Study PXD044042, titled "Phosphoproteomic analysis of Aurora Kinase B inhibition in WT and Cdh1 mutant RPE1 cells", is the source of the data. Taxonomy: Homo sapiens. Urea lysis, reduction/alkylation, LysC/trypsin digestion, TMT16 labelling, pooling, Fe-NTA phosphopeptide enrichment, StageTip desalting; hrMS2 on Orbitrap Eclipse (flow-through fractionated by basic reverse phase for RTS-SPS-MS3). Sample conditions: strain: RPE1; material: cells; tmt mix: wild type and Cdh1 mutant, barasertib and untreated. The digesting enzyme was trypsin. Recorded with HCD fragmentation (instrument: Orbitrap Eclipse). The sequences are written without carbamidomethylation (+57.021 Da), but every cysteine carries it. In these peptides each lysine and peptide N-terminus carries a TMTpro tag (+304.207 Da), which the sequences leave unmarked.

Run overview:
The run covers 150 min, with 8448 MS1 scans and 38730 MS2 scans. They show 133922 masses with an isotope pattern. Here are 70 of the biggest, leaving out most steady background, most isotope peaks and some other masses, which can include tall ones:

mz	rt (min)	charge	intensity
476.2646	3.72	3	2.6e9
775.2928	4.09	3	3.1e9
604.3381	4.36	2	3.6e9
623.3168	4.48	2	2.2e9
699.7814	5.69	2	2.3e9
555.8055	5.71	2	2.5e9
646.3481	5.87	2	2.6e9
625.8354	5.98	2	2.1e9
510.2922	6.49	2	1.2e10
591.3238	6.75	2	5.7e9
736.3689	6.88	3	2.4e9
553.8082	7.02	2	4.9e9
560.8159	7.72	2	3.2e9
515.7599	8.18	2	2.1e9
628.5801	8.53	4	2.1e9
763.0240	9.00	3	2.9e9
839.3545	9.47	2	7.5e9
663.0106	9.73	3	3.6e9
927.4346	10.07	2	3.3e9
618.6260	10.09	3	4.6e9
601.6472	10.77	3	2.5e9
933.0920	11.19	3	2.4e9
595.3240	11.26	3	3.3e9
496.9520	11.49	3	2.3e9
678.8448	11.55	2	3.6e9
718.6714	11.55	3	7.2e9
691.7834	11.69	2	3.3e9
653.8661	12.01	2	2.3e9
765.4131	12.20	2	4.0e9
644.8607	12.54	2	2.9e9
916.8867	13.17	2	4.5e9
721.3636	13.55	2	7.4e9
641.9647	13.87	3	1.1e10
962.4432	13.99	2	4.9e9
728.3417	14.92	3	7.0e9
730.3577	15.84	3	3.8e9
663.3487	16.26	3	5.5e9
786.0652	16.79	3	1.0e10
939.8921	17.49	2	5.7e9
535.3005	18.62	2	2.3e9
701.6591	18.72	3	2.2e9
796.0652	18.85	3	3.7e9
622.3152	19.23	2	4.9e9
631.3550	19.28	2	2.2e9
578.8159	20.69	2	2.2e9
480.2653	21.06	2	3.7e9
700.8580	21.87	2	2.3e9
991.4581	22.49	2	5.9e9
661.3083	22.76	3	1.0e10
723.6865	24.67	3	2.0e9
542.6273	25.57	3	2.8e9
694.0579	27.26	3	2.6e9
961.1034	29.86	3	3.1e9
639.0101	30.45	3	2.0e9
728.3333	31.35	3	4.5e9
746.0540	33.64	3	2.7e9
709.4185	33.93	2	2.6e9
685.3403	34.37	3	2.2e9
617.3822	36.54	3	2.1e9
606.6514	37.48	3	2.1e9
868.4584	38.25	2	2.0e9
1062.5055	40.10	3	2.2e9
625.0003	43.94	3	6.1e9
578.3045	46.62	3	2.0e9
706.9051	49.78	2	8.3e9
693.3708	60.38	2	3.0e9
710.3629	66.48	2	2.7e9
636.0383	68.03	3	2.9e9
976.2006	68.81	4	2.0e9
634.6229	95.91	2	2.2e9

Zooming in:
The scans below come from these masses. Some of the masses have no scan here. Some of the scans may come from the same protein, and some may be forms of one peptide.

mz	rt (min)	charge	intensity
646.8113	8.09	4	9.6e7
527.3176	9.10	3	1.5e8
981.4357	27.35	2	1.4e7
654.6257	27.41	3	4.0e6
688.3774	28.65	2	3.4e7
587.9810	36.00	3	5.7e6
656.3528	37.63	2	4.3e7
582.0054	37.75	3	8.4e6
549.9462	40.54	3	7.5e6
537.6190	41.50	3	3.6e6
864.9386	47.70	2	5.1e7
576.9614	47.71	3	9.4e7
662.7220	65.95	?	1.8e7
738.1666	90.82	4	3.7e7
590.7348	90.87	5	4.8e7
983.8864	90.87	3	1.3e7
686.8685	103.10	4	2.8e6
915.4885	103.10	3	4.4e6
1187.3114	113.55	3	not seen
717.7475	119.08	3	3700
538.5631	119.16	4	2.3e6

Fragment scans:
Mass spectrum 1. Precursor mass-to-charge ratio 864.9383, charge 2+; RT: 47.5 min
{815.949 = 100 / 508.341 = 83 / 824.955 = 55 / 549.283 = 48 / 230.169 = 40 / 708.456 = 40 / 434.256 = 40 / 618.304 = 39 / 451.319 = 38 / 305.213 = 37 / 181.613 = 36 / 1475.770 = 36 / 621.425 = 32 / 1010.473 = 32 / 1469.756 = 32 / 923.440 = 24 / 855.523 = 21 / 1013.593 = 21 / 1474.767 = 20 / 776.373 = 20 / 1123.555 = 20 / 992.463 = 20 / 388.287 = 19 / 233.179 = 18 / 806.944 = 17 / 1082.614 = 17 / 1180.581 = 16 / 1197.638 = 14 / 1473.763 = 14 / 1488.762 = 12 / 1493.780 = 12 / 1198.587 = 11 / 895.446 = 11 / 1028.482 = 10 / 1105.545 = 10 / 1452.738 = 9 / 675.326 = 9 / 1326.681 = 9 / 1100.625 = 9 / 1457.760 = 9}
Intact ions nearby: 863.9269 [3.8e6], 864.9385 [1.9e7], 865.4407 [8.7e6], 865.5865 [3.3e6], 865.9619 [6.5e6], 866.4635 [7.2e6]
Possible sequences: {"EDS[+79.9663]GTFSLGK": "95%"}
Annotated peaks: 451.32 y1, 508.34 y2, 621.43 y3, 708.46 y4, 855.52 y5, 1013.59 y7, 1180.58 y8, 434.26 b1, 549.28 b2, 1082.61 y8-H3PO4, 1197.64 y9-H3PO4, 618.30 b3-H3PO4, 675.33 b4-H3PO4, 776.37 b5-H3PO4, 923.44 b6-H3PO4, 1010.47 b7-H3PO4, 1123.56 b8-H3PO4, 815.95 precursor-H3PO4(2+), 305.21 intact tag

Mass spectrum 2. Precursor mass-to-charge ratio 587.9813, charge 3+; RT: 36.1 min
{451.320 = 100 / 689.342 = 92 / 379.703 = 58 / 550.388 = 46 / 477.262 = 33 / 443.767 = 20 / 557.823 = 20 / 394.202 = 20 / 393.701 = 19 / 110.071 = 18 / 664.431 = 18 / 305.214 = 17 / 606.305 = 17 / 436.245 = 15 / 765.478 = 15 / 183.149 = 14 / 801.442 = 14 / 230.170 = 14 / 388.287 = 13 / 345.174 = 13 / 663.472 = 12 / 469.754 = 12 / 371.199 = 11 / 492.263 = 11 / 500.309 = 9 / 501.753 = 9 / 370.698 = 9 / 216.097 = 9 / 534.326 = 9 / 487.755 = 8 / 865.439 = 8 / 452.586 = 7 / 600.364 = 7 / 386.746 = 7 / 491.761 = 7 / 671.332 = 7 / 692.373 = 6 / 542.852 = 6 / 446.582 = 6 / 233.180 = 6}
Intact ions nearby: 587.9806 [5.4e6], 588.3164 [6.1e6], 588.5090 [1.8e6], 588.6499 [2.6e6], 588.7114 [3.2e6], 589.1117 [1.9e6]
Possible sequences: {"GDET[+79.9663]PLTNVK": "99%"}
Annotated peaks: 451.32 y1, 550.39 y2, 664.43 y3, 765.48 y4, 477.26 b2, 606.31 b3, 689.34 b4-H3PO4, 216.10 int TN, 305.21 intact tag

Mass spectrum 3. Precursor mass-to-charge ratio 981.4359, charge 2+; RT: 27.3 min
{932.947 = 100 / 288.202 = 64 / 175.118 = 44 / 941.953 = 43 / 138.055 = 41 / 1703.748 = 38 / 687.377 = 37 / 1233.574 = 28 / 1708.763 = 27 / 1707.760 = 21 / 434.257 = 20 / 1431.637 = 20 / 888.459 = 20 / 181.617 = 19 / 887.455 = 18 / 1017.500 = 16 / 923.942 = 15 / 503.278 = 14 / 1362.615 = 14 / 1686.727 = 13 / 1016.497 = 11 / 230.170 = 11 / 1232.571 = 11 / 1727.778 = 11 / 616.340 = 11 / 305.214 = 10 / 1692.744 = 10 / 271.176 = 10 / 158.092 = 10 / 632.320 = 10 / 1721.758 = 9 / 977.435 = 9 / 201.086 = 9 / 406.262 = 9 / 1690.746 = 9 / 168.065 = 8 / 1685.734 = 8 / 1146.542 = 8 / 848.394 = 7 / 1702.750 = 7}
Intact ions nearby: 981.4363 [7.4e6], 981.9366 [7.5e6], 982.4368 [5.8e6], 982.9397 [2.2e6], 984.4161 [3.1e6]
Possible sequences: {"ES[+79.9663]ESEEAEAGAAELR": "95%"}
Annotated peaks: 175.12 y1, 288.20 y2, 616.34 y6, 687.38 y7, 887.46 y9, 1016.50 y10, 1232.57 y12, 434.26 b1, 158.09 y1-NH3, 271.18 y2-NH3, 503.28 b2-H3PO4, 632.32 b3-H3PO4, 848.39 b5-H3PO4, 977.44 b6-H3PO4, 406.26 a1, 305.21 intact tag, 888.46 y9 13C

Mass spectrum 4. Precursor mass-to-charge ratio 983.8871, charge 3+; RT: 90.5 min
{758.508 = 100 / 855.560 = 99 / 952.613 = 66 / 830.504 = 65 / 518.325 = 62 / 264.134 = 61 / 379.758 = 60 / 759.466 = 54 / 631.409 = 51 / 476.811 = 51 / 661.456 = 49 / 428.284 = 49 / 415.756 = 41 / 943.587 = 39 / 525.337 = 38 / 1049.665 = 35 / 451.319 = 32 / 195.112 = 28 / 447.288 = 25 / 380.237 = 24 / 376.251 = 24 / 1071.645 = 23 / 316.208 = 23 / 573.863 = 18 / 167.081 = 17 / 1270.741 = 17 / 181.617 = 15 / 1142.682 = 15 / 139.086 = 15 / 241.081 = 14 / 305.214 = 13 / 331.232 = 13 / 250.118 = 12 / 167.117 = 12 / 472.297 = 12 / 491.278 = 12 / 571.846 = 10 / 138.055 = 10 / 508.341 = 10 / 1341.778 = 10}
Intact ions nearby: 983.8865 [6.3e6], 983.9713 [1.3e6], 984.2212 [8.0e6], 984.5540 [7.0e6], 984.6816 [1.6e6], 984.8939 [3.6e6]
Possible sequences: {"AAALQALQAQAPTS[+79.9663]PPPPPPPLK": "85%", "AAALQALQAQAPT[+79.9663]SPPPPPPPLK": "15%"}
Annotated peaks for the first candidate: 451.32 y1, 661.46 y3, 331.23 y3(2+), 758.51 y4, 379.76 y4(2+), 855.56 y5, 428.28 y5(2+), 952.61 y6, 476.81 y6(2+), 1049.67 y7, 525.34 y7(2+), 573.86 y8(2+), 376.25 b1, 447.29 b2, 518.33 b3, 631.41 b4, 759.47 b5, 830.50 b6, 943.59 b7, 1071.65 b8, 1142.68 b9, 1270.74 b10, 1341.78 b11, 167.12 int PP-CO, 195.11 int PP, 305.21 intact tag

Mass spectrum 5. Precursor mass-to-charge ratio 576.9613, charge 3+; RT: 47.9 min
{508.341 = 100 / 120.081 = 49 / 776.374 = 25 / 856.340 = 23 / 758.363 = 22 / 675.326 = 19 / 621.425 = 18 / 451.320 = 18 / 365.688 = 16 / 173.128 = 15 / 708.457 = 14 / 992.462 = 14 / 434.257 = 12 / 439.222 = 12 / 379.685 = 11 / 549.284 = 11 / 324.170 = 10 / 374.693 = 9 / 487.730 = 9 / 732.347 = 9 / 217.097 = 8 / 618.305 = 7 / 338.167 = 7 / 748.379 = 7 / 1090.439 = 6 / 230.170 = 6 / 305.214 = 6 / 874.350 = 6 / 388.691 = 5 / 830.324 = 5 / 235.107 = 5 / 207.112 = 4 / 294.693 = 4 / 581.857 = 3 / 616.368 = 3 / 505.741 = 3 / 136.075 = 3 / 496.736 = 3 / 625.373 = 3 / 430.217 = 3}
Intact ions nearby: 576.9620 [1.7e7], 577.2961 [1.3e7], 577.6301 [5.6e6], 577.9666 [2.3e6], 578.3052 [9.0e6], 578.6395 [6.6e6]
Same neutral mass as scan 1, at another charge and at about the same time. Recurring here: scan 1's b1, b2, y1, y2, y3 and y4.
Possible sequences: {"EDS[+79.9663]GTFSLGK": "99%"}
Annotated peaks: 451.32 y1, 508.34 y2, 621.43 y3, 708.46 y4, 434.26 b1, 549.28 b2, 874.35 b5, 618.31 b3-H3PO4, 675.33 b4-H3PO4, 776.37 b5-H3PO4, 856.34 b5-H2O, 1090.44 b7-H2O, 207.11 int FS-CO, 217.10 int FS-H2O, 235.11 int FS, 120.08 immonium F, 305.21 intact tag

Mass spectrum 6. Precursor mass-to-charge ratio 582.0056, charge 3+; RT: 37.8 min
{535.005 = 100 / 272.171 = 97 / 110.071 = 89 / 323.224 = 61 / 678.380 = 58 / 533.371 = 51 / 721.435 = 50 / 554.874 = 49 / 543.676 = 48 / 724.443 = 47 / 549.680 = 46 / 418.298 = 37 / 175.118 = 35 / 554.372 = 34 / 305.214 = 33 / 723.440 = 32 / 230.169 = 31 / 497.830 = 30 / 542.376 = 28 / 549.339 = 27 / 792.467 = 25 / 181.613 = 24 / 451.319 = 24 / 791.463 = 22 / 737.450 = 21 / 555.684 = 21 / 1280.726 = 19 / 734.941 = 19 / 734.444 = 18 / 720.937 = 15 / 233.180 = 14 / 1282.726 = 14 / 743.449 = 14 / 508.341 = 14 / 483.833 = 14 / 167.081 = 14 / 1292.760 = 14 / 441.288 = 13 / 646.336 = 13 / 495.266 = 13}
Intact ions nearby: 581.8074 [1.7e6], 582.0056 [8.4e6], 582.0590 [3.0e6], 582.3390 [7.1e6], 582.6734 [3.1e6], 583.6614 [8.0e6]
Possible sequences: {"KGSLLPTS[+79.9663]PR": "50%", "KGSLLPT[+79.9663]SPR": "10%"}
Annotated peaks for the first candidate: 175.12 y1, 272.17 y2, 441.29 b3(2+), 497.83 b4(2+), 554.37 b5(2+), 305.21 intact tag

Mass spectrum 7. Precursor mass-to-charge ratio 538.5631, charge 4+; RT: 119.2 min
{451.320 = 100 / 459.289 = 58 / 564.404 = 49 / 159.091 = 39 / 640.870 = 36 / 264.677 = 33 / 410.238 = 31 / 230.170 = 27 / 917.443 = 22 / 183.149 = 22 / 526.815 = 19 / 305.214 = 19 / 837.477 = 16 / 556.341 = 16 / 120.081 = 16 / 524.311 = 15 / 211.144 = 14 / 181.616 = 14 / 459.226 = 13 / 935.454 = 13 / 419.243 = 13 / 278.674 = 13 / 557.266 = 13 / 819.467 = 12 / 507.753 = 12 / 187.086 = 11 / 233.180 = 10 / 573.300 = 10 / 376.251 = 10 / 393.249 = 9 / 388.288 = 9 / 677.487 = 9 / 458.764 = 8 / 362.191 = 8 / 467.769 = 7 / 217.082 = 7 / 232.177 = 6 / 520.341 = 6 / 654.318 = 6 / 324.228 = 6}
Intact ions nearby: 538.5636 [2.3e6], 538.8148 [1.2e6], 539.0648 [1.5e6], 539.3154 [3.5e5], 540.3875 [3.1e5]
Possible sequences: {"AT[+79.9663]PPPSPLLSELLK": "99%"}
Annotated peaks: 451.32 y1, 564.40 y2, 677.49 y3, 376.25 b1, 557.27 b2, 654.32 b3, 935.45 b6, 459.29 b2-H3PO4, 556.34 b3-H3PO4, 837.48 b6-H3PO4, 917.44 b6-H2O, 183.15 int PL-CO, 211.14 int PL, 217.08 int SE, 324.23 int PLL, 305.21 intact tag

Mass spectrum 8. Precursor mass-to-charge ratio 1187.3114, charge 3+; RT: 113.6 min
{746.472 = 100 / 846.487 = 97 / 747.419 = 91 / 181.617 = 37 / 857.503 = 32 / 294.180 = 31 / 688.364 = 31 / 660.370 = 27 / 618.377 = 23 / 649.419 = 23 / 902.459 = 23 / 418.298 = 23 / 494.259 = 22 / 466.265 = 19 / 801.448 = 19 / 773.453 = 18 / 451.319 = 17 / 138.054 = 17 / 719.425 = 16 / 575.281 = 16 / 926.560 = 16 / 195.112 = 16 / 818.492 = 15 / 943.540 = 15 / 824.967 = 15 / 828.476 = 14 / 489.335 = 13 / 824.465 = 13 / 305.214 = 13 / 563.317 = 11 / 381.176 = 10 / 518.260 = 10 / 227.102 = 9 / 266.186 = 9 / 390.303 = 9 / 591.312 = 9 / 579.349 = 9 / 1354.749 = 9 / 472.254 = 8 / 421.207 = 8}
Possible sequences: {"LAEEVPPPPEGLIPAPPVPETTPT[+79.9663]PPTK": "80%", "LAEEVPPPPEGLIPAPPVPETT[+79.9663]PTPPTK": "5%"}
Annotated peaks for the first candidate: 451.32 y1, 649.42 y3, 746.47 y4, 418.30 b1, 489.34 b2, 618.38 b3, 747.42 b4, 846.49 b5, 943.54 b6, 926.56 y6-H3PO4, 1354.75 y10-H3PO4, 824.47 y13-H3PO4(2+), 828.48 b5-H2O, 390.30 a1, 719.43 a4, 818.49 a5, 195.11 int PP, 227.10 int PE, 294.18 int VPP, 381.18 int PPEG, 421.21 int PPPE, 494.26 int PPEGL, 518.26 int PPPPE, 575.28 int PPPPEG, 591.31 int PPPEGL, 305.21 intact tag, 824.97 y13-H3PO4(2+) 13C

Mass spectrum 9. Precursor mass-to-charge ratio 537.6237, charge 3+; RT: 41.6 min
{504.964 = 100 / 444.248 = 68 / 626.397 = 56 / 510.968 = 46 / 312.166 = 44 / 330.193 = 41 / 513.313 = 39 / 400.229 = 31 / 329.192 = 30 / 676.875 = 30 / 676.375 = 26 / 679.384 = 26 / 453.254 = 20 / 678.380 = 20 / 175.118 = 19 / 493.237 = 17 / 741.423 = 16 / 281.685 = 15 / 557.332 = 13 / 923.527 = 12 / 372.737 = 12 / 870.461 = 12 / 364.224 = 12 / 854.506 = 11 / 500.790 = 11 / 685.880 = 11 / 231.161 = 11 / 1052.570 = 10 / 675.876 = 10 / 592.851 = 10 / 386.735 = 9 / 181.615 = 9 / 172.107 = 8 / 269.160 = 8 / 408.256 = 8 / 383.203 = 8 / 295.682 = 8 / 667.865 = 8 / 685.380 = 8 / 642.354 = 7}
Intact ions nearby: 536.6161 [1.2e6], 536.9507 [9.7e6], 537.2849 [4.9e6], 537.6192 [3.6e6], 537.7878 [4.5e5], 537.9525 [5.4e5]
Possible sequences: {"RES[+79.9663]LDILAPGR": "99%"}
Annotated peaks: 175.12 y1, 329.19 y3, 400.23 y4, 513.31 y5, 626.40 y6, 741.42 y7, 854.51 y8, 231.16 b1(2+), 295.68 b2(2+), 493.24 b5(2+), 312.17 y3-NH3, 383.20 y4-NH3, 923.53 y9-H3PO4, 1052.57 y10-H3PO4, 330.19 b3-H3PO4(2+), 386.74 b4-H3PO4(2+), 444.25 b5-H3PO4(2+), 500.79 b6-H3PO4(2+), 557.33 b7-H3PO4(2+), 592.85 b8-H3PO4(2+), 504.96 precursor-H3PO4(3+)

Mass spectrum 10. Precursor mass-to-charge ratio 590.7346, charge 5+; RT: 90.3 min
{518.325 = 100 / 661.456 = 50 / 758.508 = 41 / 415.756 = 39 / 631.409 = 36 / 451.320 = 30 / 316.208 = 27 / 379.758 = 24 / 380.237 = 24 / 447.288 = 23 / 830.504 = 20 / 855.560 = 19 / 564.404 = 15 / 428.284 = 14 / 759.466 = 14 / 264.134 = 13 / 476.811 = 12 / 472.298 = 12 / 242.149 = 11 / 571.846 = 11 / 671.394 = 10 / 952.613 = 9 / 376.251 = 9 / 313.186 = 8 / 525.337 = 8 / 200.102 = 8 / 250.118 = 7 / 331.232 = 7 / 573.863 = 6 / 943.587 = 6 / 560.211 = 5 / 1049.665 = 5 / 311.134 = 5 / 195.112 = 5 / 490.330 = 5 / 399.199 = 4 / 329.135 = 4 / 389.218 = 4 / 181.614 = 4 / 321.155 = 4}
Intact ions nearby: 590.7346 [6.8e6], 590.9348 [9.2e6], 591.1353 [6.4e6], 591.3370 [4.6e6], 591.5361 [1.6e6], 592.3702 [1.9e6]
The same neutral mass as scan 4, in a different charge state and at about the same time. Shared peaks include scan 4's y4(2+), y5, y5(2+), y6, y6(2+), y7, y7(2+) and y8(2+).
Possible sequences: {"AAALQALQAQAPTS[+79.9663]PPPPPPPLK": "85%", "AAALQALQAQAPT[+79.9663]SPPPPPPPLK": "10%"}
Annotated peaks for the first candidate: 451.32 y1, 564.40 y2, 661.46 y3, 331.23 y3(2+), 758.51 y4, 379.76 y4(2+), 855.56 y5, 428.28 y5(2+), 952.61 y6, 476.81 y6(2+), 1049.67 y7, 525.34 y7(2+), 573.86 y8(2+), 376.25 b1, 447.29 b2, 518.33 b3, 631.41 b4, 759.47 b5, 830.50 b6, 943.59 b7, 490.33 a3, 195.11 int PP, 200.10 int QA, 242.15 int LQ, 313.19 int ALQ, 389.22 int PPPP, 399.20 int QAQA, 560.21 int PTS[+79.9663]PP

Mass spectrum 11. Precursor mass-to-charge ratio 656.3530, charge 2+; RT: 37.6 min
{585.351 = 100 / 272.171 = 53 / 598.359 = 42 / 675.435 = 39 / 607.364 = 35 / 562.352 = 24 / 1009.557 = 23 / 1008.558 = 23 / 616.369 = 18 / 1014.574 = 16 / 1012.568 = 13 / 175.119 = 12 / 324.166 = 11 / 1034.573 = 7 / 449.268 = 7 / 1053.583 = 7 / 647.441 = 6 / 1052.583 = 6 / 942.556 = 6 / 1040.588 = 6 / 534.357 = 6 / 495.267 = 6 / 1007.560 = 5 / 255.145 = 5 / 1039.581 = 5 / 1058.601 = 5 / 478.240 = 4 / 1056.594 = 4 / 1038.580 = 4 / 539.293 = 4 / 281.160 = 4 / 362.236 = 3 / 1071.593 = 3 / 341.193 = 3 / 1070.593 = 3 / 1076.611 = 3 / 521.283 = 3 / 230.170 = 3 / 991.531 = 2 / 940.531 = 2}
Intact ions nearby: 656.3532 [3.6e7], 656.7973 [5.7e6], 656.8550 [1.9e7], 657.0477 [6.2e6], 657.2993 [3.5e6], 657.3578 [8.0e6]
Possible sequences: {"GSLLPTS[+79.9663]PR": "98%"}
Annotated peaks: 175.12 y1, 272.17 y2, 362.24 b1, 449.27 b2, 562.35 b3, 675.44 b4, 255.15 y2-NH3, 341.19 y3-H3PO4, 539.29 y5-H3PO4, 942.56 b7-H3PO4, 534.36 a3, 647.44 a4, 607.36 precursor-H3PO4(2+)

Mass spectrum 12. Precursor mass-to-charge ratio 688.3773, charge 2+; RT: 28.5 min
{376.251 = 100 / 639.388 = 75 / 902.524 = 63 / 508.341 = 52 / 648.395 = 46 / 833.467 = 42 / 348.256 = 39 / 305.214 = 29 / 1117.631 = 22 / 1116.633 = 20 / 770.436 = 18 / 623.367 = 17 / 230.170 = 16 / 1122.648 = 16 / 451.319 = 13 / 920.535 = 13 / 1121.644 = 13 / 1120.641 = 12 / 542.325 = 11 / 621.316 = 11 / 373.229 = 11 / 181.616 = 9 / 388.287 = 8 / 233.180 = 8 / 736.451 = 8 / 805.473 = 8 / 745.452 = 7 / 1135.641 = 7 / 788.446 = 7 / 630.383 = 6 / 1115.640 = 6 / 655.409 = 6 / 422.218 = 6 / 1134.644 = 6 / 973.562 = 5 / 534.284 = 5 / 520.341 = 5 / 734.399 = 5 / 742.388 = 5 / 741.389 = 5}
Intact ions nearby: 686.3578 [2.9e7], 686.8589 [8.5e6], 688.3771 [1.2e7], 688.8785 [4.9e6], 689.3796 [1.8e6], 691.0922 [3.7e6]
Possible sequences: {"APS[+79.9663]IDGK": "99%"}
Annotated peaks: 451.32 y1, 508.34 y2, 623.37 y3, 736.45 y4, 376.25 b1, 805.47 y5-H3PO4, 902.52 y6-H3PO4, 542.33 b3-H3PO4, 655.41 b4-H3PO4, 770.44 b5-H3PO4, 348.26 a1, 639.39 precursor-H3PO4(2+), 305.21 intact tag

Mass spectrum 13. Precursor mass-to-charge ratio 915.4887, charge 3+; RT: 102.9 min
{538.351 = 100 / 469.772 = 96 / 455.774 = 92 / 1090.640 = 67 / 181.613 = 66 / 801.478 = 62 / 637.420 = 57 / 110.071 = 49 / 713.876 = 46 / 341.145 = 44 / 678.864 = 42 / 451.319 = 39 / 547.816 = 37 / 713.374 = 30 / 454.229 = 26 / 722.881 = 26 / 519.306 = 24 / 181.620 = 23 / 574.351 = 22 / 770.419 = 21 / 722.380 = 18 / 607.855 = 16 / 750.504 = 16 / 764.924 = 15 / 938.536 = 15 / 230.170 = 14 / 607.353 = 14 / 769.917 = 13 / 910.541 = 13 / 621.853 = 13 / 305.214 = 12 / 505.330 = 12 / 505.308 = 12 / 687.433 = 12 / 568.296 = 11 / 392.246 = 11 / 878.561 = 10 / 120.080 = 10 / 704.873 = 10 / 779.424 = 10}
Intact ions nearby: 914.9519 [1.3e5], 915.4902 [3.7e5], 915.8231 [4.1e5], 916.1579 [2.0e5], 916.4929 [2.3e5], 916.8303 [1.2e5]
Possible sequences: {"SLS[+79.9663]LGGHVGFDSLPDQLVSK": "99%"}
Annotated peaks: 451.32 y1, 538.35 y2, 637.42 y3, 750.50 y4, 878.56 y5, 1090.64 y7, 392.25 b1, 505.33 b2, 568.30 b8(2+), 574.35 b3-H3PO4, 687.43 b4-H3PO4, 801.48 b6-H3PO4, 938.54 b7-H3PO4, 469.77 b7-H3PO4(2+), 519.31 b8-H3PO4(2+), 547.82 b9-H3PO4(2+), 678.86 b11-H3PO4(2+), 722.38 b12-H3PO4(2+), 341.15 int PDQ, 454.23 int LPDQ, 110.07 immonium H, 120.08 immonium F, 305.21 intact tag, 722.88 b12-H3PO4(2+) 13C

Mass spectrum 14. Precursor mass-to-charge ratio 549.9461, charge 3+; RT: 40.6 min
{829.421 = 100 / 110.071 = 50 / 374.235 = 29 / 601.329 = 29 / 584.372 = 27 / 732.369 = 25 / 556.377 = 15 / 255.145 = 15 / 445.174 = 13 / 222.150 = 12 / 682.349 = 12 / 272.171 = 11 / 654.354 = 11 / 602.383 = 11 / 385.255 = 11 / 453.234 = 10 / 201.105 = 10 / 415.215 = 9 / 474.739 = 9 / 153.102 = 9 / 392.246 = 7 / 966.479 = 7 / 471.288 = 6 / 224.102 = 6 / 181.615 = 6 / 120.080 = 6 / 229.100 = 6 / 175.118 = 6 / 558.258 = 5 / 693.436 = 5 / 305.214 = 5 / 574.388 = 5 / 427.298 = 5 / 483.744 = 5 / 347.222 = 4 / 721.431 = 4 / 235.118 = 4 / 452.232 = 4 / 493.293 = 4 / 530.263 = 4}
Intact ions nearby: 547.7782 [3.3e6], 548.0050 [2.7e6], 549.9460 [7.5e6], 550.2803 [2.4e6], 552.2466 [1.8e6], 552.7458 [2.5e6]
Possible sequences: {"S[+79.9663]PLHPMSEIPR": "99%"}
Annotated peaks: 175.12 y1, 272.17 y2, 385.26 y3, 601.33 y5, 732.37 y6, 829.42 y7, 415.22 y7(2+), 966.48 y8, 483.74 y8(2+), 682.35 b3, 255.15 y2-NH3, 474.74 y8-H2O(2+), 471.29 b2-H3PO4, 584.37 b3-H3PO4, 721.43 b4-H3PO4, 654.35 a3, 201.11 int PM-CO, 229.10 int PM, 235.12 int HP, 445.17 int PMSE, 558.26 int PMSEI, 110.07 immonium H, 305.21 intact tag

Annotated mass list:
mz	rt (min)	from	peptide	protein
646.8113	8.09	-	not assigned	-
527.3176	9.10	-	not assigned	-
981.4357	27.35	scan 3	ES[+79.9663]ESEEAEAGAAELR	ZNF579
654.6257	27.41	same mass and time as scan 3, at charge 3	ES[+79.9663]ESEEAEAGAAELR	ZNF579
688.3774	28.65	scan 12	APS[+79.9663]IDGK	BRD8 (or a close relative)
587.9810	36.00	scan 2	GDET[+79.9663]PLTNVK	BRD8 (or a close relative)
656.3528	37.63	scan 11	GSLLPTS[+79.9663]PR	BRD8 (or a close relative)
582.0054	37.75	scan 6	KGSLLPTS[+79.9663]PR (uncertain)	BRD8 (or a close relative), if the peptide is right
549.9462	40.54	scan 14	S[+79.9663]PLHPMSEIPR	RLIM
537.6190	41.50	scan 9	RES[+79.9663]LDILAPGR	PLEKHG5
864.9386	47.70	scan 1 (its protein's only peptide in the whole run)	EDS[+79.9663]GTFSLGK	PRKRA (rests on one peptide)
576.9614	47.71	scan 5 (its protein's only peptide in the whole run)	EDS[+79.9663]GTFSLGK	PRKRA (rests on one peptide)
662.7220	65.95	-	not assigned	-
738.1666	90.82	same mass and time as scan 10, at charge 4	AAALQALQAQAPTS[+79.9663]PPPPPPPLK (site uncertain)	ZNF579
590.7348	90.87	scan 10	AAALQALQAQAPTS[+79.9663]PPPPPPPLK (site uncertain)	ZNF579
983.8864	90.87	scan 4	AAALQALQAQAPTS[+79.9663]PPPPPPPLK (site uncertain)	ZNF579
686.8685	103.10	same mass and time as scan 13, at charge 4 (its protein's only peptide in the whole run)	SLS[+79.9663]LGGHVGFDSLPDQLVSK	SEPTIN8 (rests on one peptide)
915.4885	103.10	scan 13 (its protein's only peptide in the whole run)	SLS[+79.9663]LGGHVGFDSLPDQLVSK	SEPTIN8 (rests on one peptide)
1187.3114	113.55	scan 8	LAEEVPPPPEGLIPAPPVPETTPT[+79.9663]PPTK (site uncertain)	CASC3
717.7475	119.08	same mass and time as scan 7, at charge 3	AT[+79.9663]PPPSPLLSELLK	BRD8 (or a close relative)
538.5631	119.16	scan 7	AT[+79.9663]PPPSPLLSELLK	BRD8 (or a close relative)

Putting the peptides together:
- Scans 2, 7, 11 and 12: 4 peptides of Isoform 2 of Bromodomain-containing protein 8 (BRD8, Q9H0E9-2). These scans cover residues 263-276, 278-286, 458-464 and 639-648 of its 951 residues. Each could also come from a close relative. Scan 6 may belong here too.
- Scans 3, 4 and 10: 2 peptides of Zinc finger protein 579 (ZNF579, Q8NAF0). These scans cover residues 193-207 and 470-492 of its 562 residues.